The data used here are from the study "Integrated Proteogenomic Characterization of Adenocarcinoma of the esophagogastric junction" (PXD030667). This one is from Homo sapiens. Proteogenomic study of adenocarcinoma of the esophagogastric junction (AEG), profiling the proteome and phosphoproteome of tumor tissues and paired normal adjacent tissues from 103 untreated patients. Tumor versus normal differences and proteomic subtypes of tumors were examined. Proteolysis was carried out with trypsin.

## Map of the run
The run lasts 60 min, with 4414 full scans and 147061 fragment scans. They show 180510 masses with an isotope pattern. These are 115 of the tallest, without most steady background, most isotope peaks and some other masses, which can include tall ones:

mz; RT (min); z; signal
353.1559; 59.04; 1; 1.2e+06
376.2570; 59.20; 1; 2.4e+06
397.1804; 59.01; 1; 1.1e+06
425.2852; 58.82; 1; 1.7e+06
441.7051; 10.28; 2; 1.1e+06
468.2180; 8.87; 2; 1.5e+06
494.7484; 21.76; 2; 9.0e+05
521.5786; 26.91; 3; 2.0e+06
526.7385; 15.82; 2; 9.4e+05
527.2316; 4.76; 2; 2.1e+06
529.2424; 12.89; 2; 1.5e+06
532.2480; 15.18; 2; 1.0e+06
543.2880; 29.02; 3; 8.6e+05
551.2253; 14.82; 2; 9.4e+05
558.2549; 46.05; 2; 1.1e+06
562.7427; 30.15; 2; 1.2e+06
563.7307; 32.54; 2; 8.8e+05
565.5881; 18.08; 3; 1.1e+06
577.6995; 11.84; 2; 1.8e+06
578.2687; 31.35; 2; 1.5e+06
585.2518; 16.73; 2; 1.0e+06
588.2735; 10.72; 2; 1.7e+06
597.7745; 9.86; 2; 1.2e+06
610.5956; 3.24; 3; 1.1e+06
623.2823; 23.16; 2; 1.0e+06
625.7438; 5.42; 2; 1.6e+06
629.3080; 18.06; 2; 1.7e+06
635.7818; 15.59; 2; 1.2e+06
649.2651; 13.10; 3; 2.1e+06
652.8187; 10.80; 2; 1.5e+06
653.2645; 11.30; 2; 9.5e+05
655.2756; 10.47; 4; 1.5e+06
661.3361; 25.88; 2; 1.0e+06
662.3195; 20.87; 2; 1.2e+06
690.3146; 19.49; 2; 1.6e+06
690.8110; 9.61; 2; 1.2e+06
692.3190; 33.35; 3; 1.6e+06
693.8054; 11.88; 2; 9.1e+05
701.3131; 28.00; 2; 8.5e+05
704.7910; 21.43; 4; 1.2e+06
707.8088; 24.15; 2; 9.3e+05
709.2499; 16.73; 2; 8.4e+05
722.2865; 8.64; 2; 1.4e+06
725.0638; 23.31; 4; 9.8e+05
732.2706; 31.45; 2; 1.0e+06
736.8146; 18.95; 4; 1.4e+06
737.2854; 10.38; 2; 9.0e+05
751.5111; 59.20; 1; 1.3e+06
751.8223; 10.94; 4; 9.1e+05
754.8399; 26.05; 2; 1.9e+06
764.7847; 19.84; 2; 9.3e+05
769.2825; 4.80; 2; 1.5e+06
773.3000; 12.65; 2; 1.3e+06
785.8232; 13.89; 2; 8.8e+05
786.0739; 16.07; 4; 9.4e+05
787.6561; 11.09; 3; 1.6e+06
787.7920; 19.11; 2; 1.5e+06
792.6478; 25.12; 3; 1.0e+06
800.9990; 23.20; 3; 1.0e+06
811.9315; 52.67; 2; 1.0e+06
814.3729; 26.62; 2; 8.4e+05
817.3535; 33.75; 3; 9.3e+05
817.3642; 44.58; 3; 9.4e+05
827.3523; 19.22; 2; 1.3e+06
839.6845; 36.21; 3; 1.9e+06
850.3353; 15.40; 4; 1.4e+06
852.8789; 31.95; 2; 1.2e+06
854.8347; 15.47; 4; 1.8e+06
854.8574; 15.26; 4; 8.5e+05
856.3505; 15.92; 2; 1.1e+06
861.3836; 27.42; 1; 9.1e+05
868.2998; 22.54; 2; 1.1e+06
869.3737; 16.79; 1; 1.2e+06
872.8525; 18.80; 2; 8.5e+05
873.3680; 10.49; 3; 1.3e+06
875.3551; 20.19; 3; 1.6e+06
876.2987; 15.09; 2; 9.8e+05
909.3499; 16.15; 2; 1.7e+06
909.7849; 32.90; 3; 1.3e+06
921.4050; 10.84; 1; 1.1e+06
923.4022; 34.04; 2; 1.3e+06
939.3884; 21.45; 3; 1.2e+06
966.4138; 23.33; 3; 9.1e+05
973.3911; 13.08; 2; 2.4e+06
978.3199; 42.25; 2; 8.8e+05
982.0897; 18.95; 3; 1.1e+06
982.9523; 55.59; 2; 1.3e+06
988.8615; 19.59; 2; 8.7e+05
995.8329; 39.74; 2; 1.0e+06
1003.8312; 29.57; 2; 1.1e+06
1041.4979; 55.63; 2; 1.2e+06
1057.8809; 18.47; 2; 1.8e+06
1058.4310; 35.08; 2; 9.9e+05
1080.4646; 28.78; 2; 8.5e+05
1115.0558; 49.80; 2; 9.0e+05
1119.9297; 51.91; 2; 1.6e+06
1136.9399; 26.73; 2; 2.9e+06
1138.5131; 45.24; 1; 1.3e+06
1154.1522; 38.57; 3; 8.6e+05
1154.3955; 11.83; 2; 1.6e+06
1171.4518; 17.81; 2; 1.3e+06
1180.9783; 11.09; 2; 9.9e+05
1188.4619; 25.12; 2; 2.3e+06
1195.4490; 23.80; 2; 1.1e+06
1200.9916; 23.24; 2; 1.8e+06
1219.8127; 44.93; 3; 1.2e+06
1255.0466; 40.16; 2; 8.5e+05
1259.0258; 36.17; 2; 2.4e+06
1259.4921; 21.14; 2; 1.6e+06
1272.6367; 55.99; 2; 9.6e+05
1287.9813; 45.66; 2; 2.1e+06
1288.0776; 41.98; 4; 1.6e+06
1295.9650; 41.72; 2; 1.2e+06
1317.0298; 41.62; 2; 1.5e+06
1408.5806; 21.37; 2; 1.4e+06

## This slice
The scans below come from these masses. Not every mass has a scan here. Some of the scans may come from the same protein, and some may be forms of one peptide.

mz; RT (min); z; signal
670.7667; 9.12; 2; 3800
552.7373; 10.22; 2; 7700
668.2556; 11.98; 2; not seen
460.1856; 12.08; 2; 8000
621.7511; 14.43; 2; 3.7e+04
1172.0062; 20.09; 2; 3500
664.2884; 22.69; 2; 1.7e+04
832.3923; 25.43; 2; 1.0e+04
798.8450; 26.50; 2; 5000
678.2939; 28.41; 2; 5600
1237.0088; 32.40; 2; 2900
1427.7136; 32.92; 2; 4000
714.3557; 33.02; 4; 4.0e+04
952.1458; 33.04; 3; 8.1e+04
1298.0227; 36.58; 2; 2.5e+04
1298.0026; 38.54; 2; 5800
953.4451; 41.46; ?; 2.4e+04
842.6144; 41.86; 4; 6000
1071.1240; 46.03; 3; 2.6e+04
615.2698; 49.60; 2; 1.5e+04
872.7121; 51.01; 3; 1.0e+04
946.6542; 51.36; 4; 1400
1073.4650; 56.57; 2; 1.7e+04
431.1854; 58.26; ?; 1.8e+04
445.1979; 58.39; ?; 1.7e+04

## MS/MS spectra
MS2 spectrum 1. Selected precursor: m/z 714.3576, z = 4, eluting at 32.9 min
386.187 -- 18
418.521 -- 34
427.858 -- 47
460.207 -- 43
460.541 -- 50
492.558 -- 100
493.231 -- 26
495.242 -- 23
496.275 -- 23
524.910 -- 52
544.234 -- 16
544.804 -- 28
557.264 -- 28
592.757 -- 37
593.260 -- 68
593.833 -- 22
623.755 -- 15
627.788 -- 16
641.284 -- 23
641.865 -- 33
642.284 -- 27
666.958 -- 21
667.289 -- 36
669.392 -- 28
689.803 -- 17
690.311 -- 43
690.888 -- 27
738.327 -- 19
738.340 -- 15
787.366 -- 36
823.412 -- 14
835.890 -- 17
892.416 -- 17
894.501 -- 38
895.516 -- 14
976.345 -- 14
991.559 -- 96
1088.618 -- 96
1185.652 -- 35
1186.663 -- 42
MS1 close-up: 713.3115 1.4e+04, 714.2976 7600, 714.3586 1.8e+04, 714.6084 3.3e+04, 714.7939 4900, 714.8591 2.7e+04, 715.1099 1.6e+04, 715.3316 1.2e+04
Interpreted peaks: 669.392 is y6, 894.501 is y8, 991.559 is y9, 496.275 is y9++, 1088.618 is y10, 544.804 is y10++, 1185.652 is y11, 641.865 is y12++, 823.412 is b7, 544.234 is b9++, 592.757 is b10++, 641.284 is b11++, 427.858 is b11+++, 689.803 is b12++, 460.207 is b12+++, 738.340 is b13++, 492.558 is b13+++, 524.910 is b14+++, 557.264 is b15+++, 892.416 is b8-H3PO4, 495.242 is b9-H3PO4++, 460.541 is b12+++ iso1, 1186.663 is y11 iso1
Likeliest peptide: VISHDRDS(ph)PPPPPPPPPPPQPQPSLK, 85%; alternatively VIS(ph)HDRDSPPPPPPPPPPPQPQPSLK, 10%
Same sequence; the site is what is uncertain.
Protein: Protein virilizer homolog (VIRMA, Q69YN4)

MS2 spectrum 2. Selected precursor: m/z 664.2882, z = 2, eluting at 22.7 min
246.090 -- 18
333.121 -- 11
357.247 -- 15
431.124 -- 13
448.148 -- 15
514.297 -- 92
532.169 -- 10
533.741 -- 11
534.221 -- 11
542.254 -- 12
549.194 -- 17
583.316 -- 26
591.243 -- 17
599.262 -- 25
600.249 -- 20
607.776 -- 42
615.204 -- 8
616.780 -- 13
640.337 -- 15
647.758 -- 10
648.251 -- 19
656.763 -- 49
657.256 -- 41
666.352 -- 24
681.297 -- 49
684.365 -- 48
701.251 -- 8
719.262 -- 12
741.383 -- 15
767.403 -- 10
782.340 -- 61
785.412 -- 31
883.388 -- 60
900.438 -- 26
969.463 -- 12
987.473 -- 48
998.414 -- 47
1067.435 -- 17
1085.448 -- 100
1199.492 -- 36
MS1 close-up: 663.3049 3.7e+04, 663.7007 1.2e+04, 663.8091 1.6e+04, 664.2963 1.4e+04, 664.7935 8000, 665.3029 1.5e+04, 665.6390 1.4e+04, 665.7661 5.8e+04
Interpreted peaks: 357.247 is y3
Likeliest peptide: SSDTS(ph)GSPATPLK, 15%; alternatively SSDTSGS(ph)PATPLK, 15%; alternatively SSDT(ph)SGSPATPLK, 10%; alternatively S(ph)SDTSGSPATPLK, 10%
Same sequence; the site is what is uncertain.
Protein: Amyloid beta A4 precursor protein-binding family B member 1-interacting protein (APBB1IP, Q7Z5R6), if the peptide is right

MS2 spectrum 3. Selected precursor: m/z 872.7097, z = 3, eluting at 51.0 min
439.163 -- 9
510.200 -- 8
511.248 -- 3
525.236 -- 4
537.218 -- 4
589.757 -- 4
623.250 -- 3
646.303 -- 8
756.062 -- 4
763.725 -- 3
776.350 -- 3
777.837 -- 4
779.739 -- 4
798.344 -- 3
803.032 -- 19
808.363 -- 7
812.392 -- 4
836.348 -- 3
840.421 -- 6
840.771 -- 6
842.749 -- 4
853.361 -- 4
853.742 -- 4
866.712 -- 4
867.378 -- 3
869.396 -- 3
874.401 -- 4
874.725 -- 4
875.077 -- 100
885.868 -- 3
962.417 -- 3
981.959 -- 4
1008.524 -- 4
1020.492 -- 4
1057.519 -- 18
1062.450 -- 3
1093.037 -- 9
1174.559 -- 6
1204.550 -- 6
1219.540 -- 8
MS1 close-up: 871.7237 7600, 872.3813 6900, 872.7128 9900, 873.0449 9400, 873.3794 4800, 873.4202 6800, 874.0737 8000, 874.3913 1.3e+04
Interpreted peaks: 646.303 is y6, 1062.450 is y10, 808.363 is y15++, 981.959 is y18++, 777.837 is b13++, 885.868 is b15++
Likeliest peptide: IEDS(ph)EPHIPLIDDTDAEDDAPTK, 60%
Protein: Plasma membrane calcium-transporting ATPase 1 (ATP2B1, P20020), if the peptide is right

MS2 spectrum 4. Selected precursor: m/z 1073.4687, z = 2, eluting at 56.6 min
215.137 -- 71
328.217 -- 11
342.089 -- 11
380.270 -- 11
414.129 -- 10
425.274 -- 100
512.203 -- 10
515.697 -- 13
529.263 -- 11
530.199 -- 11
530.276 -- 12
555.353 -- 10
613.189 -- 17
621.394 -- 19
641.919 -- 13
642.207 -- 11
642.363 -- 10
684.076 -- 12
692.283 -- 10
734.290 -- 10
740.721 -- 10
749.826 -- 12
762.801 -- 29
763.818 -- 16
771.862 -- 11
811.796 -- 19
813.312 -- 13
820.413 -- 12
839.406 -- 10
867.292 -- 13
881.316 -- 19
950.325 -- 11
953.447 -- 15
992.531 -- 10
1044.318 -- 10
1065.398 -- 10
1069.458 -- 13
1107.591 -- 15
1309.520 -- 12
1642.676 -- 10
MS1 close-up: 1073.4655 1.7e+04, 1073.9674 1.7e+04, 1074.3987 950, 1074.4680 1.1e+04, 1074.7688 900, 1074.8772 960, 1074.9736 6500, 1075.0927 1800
Interpreted peaks: 215.137 is y2, 425.274 is y4, 621.394 is y6, 530.199 is b5
Likeliest peptide: T(ph)PPGPPPPDDDEDDPVPLPV, 90%
Protein: Protein virilizer homolog (VIRMA, Q69YN4)

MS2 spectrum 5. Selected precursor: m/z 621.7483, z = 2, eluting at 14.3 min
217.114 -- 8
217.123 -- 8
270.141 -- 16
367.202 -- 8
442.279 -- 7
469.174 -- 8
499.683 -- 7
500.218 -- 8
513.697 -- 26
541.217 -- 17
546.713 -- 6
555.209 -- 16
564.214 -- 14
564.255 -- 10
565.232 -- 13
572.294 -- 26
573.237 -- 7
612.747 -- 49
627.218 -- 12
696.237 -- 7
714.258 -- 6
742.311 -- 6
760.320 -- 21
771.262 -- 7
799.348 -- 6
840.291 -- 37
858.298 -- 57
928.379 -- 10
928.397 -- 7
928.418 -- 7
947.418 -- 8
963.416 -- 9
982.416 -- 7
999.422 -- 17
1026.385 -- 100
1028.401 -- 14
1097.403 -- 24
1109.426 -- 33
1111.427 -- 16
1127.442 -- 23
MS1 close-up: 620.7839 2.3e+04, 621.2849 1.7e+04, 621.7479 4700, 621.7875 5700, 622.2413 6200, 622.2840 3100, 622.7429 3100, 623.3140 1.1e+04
Interpreted peaks: 627.218 is b5, 714.258 is b6, 771.262 is b7, 858.298 is b8, 1026.385 is b10, 513.697 is b10++, 1127.442 is b11, 564.214 is b11++, 270.141 is y3-H2O, 367.202 is y4-H2O, 696.237 is b6-H2O, 760.320 is b8-H3PO4, 840.291 is b8-H2O, 469.174 is b9-H2O++, 928.418 is b10-H3PO4, 1109.426 is b11-H2O, 555.209 is b11-H2O++, 612.747 is precursor-H2O++
Likeliest peptide: RSS(ph)DTSGSPATP, 40%; alternatively RS(ph)SDTSGSPATP, 35%; alternatively RSSDT(ph)SGSPATP, 15%; alternatively RSSDTS(ph)GSPATP, 10%
Same sequence; the site is what is uncertain.
Protein: Amyloid beta A4 precursor protein-binding family B member 1-interacting protein (APBB1IP, Q7Z5R6)

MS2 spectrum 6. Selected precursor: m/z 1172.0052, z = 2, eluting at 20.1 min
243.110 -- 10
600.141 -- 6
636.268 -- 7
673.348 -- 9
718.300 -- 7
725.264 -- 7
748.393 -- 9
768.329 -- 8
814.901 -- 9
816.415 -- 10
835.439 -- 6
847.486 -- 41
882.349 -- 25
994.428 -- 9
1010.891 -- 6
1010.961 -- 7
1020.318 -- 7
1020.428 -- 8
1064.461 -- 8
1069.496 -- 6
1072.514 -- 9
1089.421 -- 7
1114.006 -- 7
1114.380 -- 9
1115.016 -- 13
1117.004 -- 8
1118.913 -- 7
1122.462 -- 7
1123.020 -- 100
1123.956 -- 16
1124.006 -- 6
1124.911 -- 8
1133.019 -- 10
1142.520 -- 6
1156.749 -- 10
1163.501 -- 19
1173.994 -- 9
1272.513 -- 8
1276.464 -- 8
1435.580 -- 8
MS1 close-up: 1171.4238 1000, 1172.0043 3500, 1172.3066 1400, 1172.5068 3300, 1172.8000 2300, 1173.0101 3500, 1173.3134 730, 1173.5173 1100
Interpreted peaks: 847.486 is y7, 882.349 is b8, 1272.513 is b11, 1123.020 is precursor-H3PO4++, 1163.501 is precursor-NH3++
Likeliest peptide: HADGEKEDQFN(deam)GS(ph)PPRPQPR, 55%
Protein: Protein virilizer homolog (VIRMA, Q69YN4), if the peptide is right

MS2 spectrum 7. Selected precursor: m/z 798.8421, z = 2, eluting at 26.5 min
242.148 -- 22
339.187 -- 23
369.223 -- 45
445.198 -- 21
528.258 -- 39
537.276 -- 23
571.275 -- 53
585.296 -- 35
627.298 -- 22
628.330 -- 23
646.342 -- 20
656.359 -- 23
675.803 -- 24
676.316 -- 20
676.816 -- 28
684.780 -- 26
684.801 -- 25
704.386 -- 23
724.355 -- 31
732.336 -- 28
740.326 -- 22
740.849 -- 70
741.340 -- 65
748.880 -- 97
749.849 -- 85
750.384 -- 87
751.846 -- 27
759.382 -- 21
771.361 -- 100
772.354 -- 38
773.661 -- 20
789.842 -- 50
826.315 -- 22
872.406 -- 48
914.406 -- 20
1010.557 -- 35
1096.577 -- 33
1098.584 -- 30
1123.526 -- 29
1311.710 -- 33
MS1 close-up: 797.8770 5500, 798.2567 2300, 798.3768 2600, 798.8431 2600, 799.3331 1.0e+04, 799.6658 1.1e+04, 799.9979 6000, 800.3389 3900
Interpreted peaks: 585.296 is y5, 771.361 is y7, 872.406 is y8, 684.780 is y12++, 826.315 is b7, 528.258 is y10-NH3++, 571.275 is y11-H3PO4++, 627.298 is b6-H3PO4, 914.406 is b9-H3PO4, 749.849 is precursor-H3PO4++, 789.842 is precursor-H2O++
Likeliest peptide: IDES(ph)SLTGESDHVK, 50%; alternatively IDESS(ph)LTGESDHVK, 35%
Same sequence; the site is what is uncertain.
Protein: Plasma membrane calcium-transporting ATPase 1 (ATP2B1, P20020) (or a close relative)

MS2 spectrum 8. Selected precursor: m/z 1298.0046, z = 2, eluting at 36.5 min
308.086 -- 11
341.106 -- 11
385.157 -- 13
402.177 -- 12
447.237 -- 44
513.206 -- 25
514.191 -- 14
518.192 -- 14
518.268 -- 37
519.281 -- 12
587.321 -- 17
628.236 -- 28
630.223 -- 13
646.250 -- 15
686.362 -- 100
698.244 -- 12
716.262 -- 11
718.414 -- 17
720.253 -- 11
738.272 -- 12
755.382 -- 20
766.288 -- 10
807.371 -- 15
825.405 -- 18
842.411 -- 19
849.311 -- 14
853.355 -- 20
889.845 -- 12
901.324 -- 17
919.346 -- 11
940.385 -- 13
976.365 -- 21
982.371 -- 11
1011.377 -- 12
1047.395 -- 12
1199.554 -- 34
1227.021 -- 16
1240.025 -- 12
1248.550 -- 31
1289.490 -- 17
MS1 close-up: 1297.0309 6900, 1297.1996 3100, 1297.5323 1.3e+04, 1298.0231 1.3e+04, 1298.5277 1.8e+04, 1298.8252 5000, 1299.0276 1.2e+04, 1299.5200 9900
Interpreted peaks: 447.237 is y3, 518.268 is y4, 686.362 is y6, 853.355 is y7, 940.385 is y8, 402.177 is b3, 646.250 is b5, 919.346 is b8, 976.365 is b9, 1047.395 is b10, 755.382 is y7-H3PO4, 842.411 is y8-H3PO4, 766.288 is y13-NH3++, 385.157 is b3-NH3, 513.206 is b4-H2O, 514.191 is b4-NH3, 628.236 is b5-H2O, 716.262 is b6-NH3, 901.324 is b8-H2O, 1289.490 is precursor-NH3++, 518.192 is int(C(cam)LED)
Likeliest peptide: QC(cam)LEDSDAGASNEYDSS(ph)PAAWNK, 90%
Protein: ATP-dependent DNA helicase Q1 (RECQL, P46063)

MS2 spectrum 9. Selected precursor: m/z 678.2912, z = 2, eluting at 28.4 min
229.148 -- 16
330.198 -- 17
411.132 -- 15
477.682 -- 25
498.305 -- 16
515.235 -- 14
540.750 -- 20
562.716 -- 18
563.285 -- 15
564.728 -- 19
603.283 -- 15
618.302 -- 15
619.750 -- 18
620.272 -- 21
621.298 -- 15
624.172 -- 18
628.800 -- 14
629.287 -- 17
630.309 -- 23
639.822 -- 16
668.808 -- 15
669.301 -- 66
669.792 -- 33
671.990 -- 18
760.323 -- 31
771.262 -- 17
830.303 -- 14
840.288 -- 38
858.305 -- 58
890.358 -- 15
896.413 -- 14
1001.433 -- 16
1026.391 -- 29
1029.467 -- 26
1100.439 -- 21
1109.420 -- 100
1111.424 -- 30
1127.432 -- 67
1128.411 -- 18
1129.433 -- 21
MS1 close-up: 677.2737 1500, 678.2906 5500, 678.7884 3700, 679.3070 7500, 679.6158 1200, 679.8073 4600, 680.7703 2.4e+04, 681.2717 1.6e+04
Interpreted peaks: 330.198 is y3, 771.262 is b7, 858.305 is b8, 1026.391 is b10, 1127.432 is b11, 760.323 is b8-H3PO4, 840.288 is b8-H2O, 1029.467 is b11-H3PO4, 1109.420 is b11-H2O, 515.235 is b11-H3PO4++, 830.303 is a8, 669.301 is precursor-H2O++, 669.792 is precursor-NH3++
Likeliest peptide: RSSDTS(ph)GSPATPL, 25%; alternatively RSSDT(ph)SGSPATPL, 20%; alternatively RSS(ph)DTSGSPATPL, 15%; alternatively RS(ph)SDTSGSPATPL, 15%
Same sequence; the site is what is uncertain.
Protein: Amyloid beta A4 precursor protein-binding family B member 1-interacting protein (APBB1IP, Q7Z5R6), if the peptide is right

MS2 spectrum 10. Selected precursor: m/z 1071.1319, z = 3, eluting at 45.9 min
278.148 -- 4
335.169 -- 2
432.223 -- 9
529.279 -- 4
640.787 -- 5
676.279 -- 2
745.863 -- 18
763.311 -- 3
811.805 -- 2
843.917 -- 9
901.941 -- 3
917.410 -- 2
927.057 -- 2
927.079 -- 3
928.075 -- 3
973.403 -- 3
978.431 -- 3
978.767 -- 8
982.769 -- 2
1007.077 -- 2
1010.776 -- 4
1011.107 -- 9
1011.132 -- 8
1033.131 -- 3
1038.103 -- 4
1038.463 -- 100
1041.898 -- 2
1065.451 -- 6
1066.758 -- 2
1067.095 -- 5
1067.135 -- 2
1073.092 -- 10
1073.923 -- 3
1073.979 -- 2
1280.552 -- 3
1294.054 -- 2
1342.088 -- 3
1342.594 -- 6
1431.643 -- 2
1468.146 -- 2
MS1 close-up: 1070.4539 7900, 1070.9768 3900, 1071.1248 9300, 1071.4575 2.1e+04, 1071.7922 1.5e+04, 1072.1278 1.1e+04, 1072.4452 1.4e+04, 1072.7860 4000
Interpreted peaks: 1280.552 is y12, 640.787 is y12++, 745.863 is y14++, 843.917 is y16++, 978.431 is y28+++, 278.148 is b3-H3PO4, 335.169 is b4-H3PO4, 432.223 is b5-H3PO4, 529.279 is b6-H3PO4, 1038.463 is precursor-H3PO4+++, 1065.451 is precursor-NH3+++, 978.767 is y28+++ iso1
Likeliest peptide: T(ph)PPGPPPPDDDEDDPVPLPVSGDKEEDAPH, 60%
Protein: Protein virilizer homolog (VIRMA, Q69YN4), if the peptide is right

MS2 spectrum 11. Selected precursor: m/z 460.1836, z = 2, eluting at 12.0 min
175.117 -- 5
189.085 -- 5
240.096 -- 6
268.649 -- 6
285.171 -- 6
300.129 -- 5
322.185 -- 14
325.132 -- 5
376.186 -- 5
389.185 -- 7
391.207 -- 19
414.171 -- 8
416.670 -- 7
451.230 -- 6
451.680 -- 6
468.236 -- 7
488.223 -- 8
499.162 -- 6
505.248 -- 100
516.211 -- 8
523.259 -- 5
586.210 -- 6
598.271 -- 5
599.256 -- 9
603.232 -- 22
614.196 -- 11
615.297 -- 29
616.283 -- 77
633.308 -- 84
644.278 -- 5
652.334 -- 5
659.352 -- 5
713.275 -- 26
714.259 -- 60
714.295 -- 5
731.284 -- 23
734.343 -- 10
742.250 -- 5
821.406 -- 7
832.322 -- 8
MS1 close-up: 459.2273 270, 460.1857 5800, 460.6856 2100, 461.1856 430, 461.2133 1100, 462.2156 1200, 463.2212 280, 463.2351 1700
Interpreted peaks: 175.117 is y1, 322.185 is y2, 603.232 is y4, 731.284 is y5, 832.322 is y6, 416.670 is y6++, 189.085 is b2, 391.207 is y3-H3PO4, 505.248 is y4-H3PO4, 586.210 is y4-NH3, 633.308 is y5-H3PO4, 713.275 is y5-H2O, 714.259 is y5-NH3, 734.343 is y6-H3PO4, 451.680 is precursor-NH3++
Likeliest peptide: STQNS(ph)FR, 99%
Protein: ATP-dependent DNA helicase Q1 (RECQL, P46063)

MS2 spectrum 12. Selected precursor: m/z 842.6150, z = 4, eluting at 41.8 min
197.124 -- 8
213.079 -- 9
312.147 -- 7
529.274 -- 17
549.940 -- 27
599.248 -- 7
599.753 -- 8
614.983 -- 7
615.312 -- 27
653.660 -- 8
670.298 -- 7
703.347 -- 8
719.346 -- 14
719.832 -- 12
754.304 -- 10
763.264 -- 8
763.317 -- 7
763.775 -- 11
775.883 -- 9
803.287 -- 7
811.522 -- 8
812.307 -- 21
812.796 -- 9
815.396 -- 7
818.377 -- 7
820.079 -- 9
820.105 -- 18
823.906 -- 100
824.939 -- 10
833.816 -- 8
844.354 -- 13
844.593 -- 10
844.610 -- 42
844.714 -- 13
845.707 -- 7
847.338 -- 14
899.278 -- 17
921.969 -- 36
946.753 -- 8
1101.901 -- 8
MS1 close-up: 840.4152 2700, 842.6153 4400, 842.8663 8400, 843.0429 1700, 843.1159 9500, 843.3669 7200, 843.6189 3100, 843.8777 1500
Interpreted peaks: 823.906 is y15++, 921.969 is y17++, 614.983 is y17+++, 946.753 is y26+++, 815.396 is y15-NH3++, 529.274 is b6-H3PO4
Likeliest peptide: T(ph)PPGPPPPDDDEDDPVPLPVSGDKEEDAPHR, 60%
Protein: Protein virilizer homolog (VIRMA, Q69YN4), if the peptide is right

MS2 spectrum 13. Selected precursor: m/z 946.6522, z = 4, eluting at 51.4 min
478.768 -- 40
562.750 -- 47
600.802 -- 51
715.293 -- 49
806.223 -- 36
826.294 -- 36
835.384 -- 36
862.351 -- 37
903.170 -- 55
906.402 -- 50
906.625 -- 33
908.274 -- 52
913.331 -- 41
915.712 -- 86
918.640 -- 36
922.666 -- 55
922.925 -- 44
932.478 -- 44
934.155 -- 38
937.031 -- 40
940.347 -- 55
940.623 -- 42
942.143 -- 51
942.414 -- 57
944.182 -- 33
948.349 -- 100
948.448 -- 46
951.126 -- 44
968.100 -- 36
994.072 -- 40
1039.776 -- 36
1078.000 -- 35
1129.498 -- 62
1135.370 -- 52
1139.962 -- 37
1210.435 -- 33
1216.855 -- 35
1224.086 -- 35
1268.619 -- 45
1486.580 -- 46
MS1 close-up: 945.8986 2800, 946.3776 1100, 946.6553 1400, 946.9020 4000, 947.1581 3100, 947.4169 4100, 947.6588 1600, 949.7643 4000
Interpreted peaks: nothing assigned
Likeliest peptide: no reliable match

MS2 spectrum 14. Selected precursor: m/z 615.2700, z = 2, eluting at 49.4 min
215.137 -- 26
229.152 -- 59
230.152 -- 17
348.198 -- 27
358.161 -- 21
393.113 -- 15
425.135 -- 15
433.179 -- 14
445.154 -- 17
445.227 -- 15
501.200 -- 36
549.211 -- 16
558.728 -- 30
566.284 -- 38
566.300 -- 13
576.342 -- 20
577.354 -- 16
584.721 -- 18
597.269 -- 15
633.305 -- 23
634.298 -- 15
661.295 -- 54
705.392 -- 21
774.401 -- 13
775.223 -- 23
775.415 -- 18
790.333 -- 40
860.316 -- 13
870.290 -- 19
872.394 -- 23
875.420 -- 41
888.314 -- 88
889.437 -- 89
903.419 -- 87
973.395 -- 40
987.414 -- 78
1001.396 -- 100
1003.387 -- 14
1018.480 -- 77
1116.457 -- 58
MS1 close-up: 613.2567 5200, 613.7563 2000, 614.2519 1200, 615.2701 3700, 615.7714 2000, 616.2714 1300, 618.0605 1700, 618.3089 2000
Interpreted peaks: 229.152 is y2, 576.342 is y5, 705.392 is y6, 872.394 is y7, 987.414 is y8, 1116.457 is y9, 558.728 is y9++, 358.161 is b3, 888.314 is b7, 1001.396 is b8, 501.200 is b8++, 774.401 is y7-H3PO4, 889.437 is y8-H3PO4, 445.227 is y8-H3PO4++, 1018.480 is y9-H3PO4, 790.333 is b7-H3PO4, 870.290 is b7-H2O, 903.419 is b8-H3PO4, 215.137 is a2, 860.316 is a7, 973.395 is a8, 566.284 is precursor-H3PO4++
Likeliest peptide: IEDS(ph)EPHIPL, 99%
Protein: Plasma membrane calcium-transporting ATPase 1 (ATP2B1, P20020)

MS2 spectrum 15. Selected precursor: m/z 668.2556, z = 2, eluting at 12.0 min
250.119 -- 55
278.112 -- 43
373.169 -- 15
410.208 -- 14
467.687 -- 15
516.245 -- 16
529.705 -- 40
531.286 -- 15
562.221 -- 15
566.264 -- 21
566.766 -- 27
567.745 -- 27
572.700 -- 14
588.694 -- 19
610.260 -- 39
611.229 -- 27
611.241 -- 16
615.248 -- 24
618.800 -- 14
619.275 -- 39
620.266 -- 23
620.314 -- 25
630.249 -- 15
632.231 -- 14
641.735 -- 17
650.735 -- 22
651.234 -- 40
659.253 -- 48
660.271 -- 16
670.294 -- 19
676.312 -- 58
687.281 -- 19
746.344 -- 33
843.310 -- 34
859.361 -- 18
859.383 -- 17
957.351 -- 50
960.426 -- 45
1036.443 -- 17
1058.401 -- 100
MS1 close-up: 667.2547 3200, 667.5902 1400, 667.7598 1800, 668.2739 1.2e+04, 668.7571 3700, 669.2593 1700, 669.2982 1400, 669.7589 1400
Interpreted peaks: 676.312 is y6, 843.310 is y7, 957.351 is y8, 1058.401 is y9, 529.705 is y9++, 611.241 is y10++, 278.112 is b2, 373.169 is y7-H3PO4++, 859.383 is y8-H3PO4, 960.426 is y9-H3PO4, 562.221 is b5-H3PO4, 250.119 is a2, 619.275 is precursor-H3PO4++, 659.253 is precursor-H2O++
Likeliest peptide: NYTNS(ph)PEESSK, 99%
Protein: Protein IMPACT (IMPACT, Q9P2X3)

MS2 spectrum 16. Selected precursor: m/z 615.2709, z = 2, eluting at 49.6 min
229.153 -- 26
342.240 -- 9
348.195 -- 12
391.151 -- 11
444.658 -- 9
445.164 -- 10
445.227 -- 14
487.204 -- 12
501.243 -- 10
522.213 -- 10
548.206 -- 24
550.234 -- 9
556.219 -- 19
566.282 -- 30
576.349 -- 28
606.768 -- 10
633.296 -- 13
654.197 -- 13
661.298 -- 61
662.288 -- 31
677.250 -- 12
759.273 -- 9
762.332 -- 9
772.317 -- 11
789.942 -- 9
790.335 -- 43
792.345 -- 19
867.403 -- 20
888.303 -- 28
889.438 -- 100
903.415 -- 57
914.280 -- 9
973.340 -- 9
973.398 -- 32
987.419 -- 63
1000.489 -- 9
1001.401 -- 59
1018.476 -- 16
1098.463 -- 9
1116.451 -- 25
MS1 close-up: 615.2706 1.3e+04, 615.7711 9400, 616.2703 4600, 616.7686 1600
The same precursor as scan 14 and at about the same time. The peaks in common include scan 14's b7, b8, y2, y5, y8 and y9.
Interpreted peaks: 229.153 is y2, 342.240 is y3, 576.349 is y5, 987.419 is y8, 1116.451 is y9, 654.197 is b5, 888.303 is b7, 444.658 is b7++, 1001.401 is b8, 1098.463 is b9, 889.438 is y8-H3PO4, 445.227 is y8-H3PO4++, 1018.476 is y9-H3PO4, 556.219 is b5-H3PO4, 790.335 is b7-H3PO4, 903.415 is b8-H3PO4, 1000.489 is b9-H3PO4, 973.398 is a8, 566.282 is precursor-H3PO4++, 606.768 is precursor-NH3++
Likeliest peptide: IEDS(ph)EPHIPL, 99%
Protein: Plasma membrane calcium-transporting ATPase 1 (ATP2B1, P20020)

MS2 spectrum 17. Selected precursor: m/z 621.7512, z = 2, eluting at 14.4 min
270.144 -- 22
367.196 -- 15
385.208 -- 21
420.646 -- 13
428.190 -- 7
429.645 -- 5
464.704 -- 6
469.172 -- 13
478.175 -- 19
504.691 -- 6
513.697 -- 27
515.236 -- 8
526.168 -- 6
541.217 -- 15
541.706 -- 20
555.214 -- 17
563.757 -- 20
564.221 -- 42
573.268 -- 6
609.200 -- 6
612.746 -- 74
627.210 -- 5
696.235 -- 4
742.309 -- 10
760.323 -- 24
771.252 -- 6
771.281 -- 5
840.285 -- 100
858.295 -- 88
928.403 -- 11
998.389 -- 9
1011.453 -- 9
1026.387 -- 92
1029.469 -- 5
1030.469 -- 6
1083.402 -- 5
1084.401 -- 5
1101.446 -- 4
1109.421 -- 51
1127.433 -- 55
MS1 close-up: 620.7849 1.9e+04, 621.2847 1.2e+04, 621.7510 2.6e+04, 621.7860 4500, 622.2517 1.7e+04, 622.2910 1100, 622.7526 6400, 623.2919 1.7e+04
Interpreted peaks: 385.208 is y4, 526.168 is b4, 627.210 is b5, 858.295 is b8, 429.645 is b8++, 478.175 is b9++, 1026.387 is b10, 513.697 is b10++, 1127.433 is b11, 564.221 is b11++, 270.144 is y3-H2O, 367.196 is y4-H2O, 428.190 is b4-H3PO4, 609.200 is b5-H2O, 696.235 is b6-H2O, 760.323 is b8-H3PO4, 840.285 is b8-H2O, 420.646 is b8-H2O++, 469.172 is b9-H2O++, 928.403 is b10-H3PO4, 464.704 is b10-H3PO4++, 504.691 is b10-H2O++, 1029.469 is b11-H3PO4, 1109.421 is b11-H2O, 515.236 is b11-H3PO4++, 555.214 is b11-H2O++, 998.389 is a10, 612.746 is precursor-H2O++, 1030.469 is b11-H3PO4 iso1
Likeliest peptide: RS(ph)SDTSGSPATP, 55%; alternatively RSS(ph)DTSGSPATP, 40%
Same sequence; the site is what is uncertain.
Protein: Amyloid beta A4 precursor protein-binding family B member 1-interacting protein (APBB1IP, Q7Z5R6)

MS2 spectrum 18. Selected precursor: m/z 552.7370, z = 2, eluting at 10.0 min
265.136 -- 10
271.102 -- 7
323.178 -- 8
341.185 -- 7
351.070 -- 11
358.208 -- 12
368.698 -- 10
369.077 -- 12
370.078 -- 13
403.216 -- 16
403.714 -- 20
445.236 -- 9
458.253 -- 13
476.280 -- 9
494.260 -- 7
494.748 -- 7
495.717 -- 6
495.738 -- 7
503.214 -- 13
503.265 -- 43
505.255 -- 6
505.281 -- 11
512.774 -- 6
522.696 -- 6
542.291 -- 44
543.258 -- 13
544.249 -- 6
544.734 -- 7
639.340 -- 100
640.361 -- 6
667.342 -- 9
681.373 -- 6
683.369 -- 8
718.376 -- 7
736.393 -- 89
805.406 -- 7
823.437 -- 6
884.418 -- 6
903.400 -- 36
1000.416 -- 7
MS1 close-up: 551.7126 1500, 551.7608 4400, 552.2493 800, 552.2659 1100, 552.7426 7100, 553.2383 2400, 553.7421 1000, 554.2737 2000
Interpreted peaks: 358.208 is y3, 445.236 is y4, 542.291 is y5, 639.340 is y6, 736.393 is y7, 368.698 is y7++, 903.400 is y8, 495.717 is y9++, 369.077 is b3, 341.185 is y3-NH3, 718.376 is y7-H2O, 805.406 is y8-H3PO4, 403.216 is y8-H3PO4++, 271.102 is b3-H3PO4, 351.070 is b3-H2O
Likeliest peptide: NSS(ph)PPPSPNK, 85%; alternatively NS(ph)SPPPSPNK, 10%
Same sequence; the site is what is uncertain.
Protein: Plasma membrane calcium-transporting ATPase 1 (ATP2B1, P20020)

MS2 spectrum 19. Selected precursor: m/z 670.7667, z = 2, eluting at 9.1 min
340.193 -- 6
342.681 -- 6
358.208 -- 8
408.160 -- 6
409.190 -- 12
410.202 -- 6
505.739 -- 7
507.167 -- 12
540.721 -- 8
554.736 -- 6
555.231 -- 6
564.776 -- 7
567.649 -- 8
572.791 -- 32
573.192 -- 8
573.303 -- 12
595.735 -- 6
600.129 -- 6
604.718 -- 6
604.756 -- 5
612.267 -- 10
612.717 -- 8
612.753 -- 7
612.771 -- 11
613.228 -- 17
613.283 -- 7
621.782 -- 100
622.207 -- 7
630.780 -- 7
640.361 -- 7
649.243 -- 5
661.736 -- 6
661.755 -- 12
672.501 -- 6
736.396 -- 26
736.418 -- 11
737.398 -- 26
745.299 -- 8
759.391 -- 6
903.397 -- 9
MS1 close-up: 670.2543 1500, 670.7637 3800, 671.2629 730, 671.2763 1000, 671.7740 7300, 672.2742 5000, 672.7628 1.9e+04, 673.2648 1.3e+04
Against scan 18, this peptide measures about 236.06 Da heavier. Shared peaks include scan 18's y3, y7 and y8.
Interpreted peaks: 358.208 is y3, 736.396 is y7, 903.397 is y8, 507.167 is b4-H3PO4, 621.782 is precursor-H3PO4++, 661.755 is precursor-H2O++
Likeliest peptide: RNS(ph)S(ph)PPPSPNK, 85%
Protein: Plasma membrane calcium-transporting ATPase 1 (ATP2B1, P20020)

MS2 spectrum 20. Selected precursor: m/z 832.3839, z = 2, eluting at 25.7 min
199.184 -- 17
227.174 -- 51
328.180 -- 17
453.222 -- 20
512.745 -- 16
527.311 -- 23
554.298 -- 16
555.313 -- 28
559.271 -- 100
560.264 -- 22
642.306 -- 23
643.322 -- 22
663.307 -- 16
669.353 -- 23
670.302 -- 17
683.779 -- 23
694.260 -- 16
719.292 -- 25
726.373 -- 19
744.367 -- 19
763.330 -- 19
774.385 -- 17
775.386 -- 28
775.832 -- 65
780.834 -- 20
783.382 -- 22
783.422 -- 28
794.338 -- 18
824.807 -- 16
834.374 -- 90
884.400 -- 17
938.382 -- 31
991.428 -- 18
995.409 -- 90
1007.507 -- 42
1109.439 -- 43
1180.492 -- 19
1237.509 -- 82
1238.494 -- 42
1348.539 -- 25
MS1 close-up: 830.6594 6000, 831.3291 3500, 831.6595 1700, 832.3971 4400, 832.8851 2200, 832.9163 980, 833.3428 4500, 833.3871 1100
Interpreted peaks: 559.271 is y5, 938.382 is y8, 995.409 is y9, 1109.439 is y10, 1180.492 is y11, 1237.509 is y12, 683.779 is y13++, 719.292 is y14++, 775.832 is y15++, 227.174 is b2, 555.313 is b6, 669.353 is b7, 726.373 is b8, 642.306 is y6-H3PO4, 1348.539 is y13-H2O, 670.302 is y14-H3PO4++, 1007.507 is b11-H3PO4, 199.184 is a2, 783.382 is precursor-H3PO4++
Likeliest peptide: IIAEGANGPTT(ph)PEADK, 90%; alternatively IIAEGANGPT(ph)TPEADK, 5%
Same sequence; the site is what is uncertain.
Protein: Glutamate dehydrogenase 2, mitochondrial (GLUD2, P49448) (or a close relative)

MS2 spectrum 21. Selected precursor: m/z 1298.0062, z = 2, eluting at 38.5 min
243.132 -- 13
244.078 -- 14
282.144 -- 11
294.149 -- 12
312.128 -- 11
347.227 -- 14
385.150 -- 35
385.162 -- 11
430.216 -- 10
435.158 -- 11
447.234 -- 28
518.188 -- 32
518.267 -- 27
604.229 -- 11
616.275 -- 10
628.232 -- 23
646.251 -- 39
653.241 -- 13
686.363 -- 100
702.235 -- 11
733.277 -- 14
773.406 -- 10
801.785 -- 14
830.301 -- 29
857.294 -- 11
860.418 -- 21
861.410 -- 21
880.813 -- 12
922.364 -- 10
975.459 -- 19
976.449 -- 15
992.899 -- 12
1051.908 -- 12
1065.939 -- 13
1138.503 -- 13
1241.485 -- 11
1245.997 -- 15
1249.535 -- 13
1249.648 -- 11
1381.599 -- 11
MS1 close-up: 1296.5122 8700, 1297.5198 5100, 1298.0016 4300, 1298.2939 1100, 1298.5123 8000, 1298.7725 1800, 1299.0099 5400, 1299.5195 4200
The same precursor as scan 8, but 2 min later. A modification may sit on another residue here, which would move the fragments between the two sites. Shared peaks include that scan's b5, y3, y4 and y6.
Interpreted peaks: 447.234 is y3, 518.267 is y4, 686.363 is y6, 773.406 is y7, 860.418 is y8, 975.459 is y9, 1138.503 is y10, 1381.599 is y12, 646.251 is b5, 733.277 is b6, 430.216 is y3-NH3, 1249.535 is y11-H2O, 385.150 is b3-NH3, 628.232 is b5-H2O, 830.301 is b7-H2O, 243.132 is int(LE), 518.188 is int(C(cam)LED)
Likeliest peptide: QC(cam)LEDSDAGAS(ph)NEYDSSPAAWNK, 60%; alternatively QC(cam)LEDS(ph)DAGASNEYDSSPAAWNK, 25%
Same sequence; the site is what is uncertain.
Protein: ATP-dependent DNA helicase Q1 (RECQL, P46063)

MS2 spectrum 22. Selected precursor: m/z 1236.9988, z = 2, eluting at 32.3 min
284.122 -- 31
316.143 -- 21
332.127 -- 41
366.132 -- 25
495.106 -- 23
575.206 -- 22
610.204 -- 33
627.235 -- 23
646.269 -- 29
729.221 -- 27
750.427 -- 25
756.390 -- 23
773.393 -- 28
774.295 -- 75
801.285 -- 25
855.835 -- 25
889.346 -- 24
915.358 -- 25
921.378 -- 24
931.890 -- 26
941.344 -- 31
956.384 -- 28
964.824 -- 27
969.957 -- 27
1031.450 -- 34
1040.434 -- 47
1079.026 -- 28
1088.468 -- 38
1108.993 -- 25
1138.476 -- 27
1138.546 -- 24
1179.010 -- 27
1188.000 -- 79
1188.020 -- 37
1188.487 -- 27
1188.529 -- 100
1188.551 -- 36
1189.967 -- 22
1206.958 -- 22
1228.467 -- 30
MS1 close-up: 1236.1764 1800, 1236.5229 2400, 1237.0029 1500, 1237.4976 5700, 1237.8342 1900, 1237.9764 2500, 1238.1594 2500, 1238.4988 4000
Interpreted peaks: 774.295 is b8, 1088.468 is y21-H3PO4++, 1188.020 is precursor-H3PO4++, 1228.467 is precursor-NH3++, 1188.529 is precursor-H3PO4++ iso1
Likeliest peptide: AQDGAAMEMQPLKS(ph)EEGGDGDEK, 60%; alternatively PPVDC(cam)VRANELC(cam)AAESNC(cam)S(ph)SR at M+1, 15%
Different peptides fit this precursor.
Protein: Plasma membrane calcium-transporting ATPase 1 (ATP2B1, P20020), if the peptide is right

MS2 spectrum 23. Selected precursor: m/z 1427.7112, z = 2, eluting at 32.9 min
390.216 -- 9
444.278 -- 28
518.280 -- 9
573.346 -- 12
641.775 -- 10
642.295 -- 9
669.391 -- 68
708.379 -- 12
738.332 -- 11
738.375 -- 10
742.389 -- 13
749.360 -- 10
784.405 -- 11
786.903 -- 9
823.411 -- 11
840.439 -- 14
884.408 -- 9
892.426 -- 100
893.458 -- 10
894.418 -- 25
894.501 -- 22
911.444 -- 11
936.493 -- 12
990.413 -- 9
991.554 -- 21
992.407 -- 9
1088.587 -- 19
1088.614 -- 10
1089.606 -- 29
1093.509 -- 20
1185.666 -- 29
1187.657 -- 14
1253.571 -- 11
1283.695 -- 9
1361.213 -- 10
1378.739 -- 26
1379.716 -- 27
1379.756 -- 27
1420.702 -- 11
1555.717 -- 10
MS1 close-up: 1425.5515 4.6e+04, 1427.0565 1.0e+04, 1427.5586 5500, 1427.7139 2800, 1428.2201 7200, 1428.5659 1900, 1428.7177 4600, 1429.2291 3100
Same neutral mass as scan 1, in a different charge state and at about the same time. Shared peaks include scan 1's b7, b13++, y6, y8, y9, y10 and y11.
Interpreted peaks: 444.278 is y4, 669.391 is y6, 894.501 is y8, 991.554 is y9, 1088.614 is y10, 1185.666 is y11, 1379.756 is y13, 708.379 is b6, 823.411 is b7, 990.413 is b8, 738.332 is b13++, 1093.509 is b20++, 892.426 is b8-H3PO4, 1555.717 is b14-NH3, 1378.739 is precursor-H3PO4++
Likeliest peptide: VISHDRDS(ph)PPPPPPPPPPPQPQPSLK, 90%
Protein: Protein virilizer homolog (VIRMA, Q69YN4)

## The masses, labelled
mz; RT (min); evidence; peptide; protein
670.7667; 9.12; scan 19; RNS(ph)S(ph)PPPSPNK; ATP2B1
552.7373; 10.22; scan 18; NSS(ph)PPPSPNK (site uncertain); ATP2B1
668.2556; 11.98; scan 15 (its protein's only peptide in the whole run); NYTNS(ph)PEESSK; IMPACT (rests on one peptide)
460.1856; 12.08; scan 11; STQNS(ph)FR; RECQL
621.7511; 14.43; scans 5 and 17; RS(ph)SDTSGSPATP (site uncertain); APBB1IP
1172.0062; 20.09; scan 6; HADGEKEDQFN(deam)GS(ph)PPRPQPR (uncertain); VIRMA, if the peptide is right
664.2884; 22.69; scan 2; SSDTS(ph)GSPATPLK (only a guess); APBB1IP, if the peptide is right
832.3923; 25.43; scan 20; IIAEGANGPTT(ph)PEADK (site uncertain); GLUD2 (or a close relative)
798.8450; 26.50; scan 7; IDES(ph)SLTGESDHVK (site uncertain); ATP2B1 (or a close relative)
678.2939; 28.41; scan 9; RSSDTS(ph)GSPATPL (only a guess); APBB1IP, if the peptide is right
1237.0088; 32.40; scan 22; AQDGAAMEMQPLKS(ph)EEGGDGDEK (uncertain); ATP2B1, if the peptide is right
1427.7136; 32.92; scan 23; VISHDRDS(ph)PPPPPPPPPPPQPQPSLK; VIRMA
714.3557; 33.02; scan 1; VISHDRDS(ph)PPPPPPPPPPPQPQPSLK (site uncertain); VIRMA
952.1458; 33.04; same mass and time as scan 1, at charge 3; VISHDRDS(ph)PPPPPPPPPPPQPQPSLK (site uncertain); VIRMA
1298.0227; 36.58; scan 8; QC(cam)LEDSDAGASNEYDSS(ph)PAAWNK; RECQL
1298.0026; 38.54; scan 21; QC(cam)LEDSDAGAS(ph)NEYDSSPAAWNK (site uncertain); RECQL
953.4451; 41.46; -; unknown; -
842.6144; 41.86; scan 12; T(ph)PPGPPPPDDDEDDPVPLPVSGDKEEDAPHR (uncertain); VIRMA, if the peptide is right
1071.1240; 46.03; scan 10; T(ph)PPGPPPPDDDEDDPVPLPVSGDKEEDAPH (uncertain); VIRMA, if the peptide is right
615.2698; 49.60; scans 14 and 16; IEDS(ph)EPHIPL; ATP2B1
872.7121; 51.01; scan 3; IEDS(ph)EPHIPLIDDTDAEDDAPTK (uncertain); ATP2B1, if the peptide is right
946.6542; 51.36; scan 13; unknown; -
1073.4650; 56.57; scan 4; T(ph)PPGPPPPDDDEDDPVPLPV; VIRMA
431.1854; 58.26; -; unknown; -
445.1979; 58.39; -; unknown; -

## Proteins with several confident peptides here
- Scans 1, 4 and 23: 2 peptides of Protein virilizer homolog (VIRMA, Q69YN4). These scans cover residues 131-156 and 184-203 of its 1812 residues. Scans 6, 10 and 12 may belong here too.
- Scans 7, 14, 16, 18 and 19: 4 peptides of Plasma membrane calcium-transporting ATPase 1 (ATP2B1, P20020). These scans cover residues 238-251, 1152-1161 and 1175-1185 of its 1220 residues. 1 of the peptides could also come from a close relative. Scans 3 and 22 may belong here too.
- Scans 8, 11 and 21: 2 peptides of ATP-dependent DNA helicase Q1 (RECQL, P46063). These scans cover residues 48-70 and 593-599 of its 649 residues.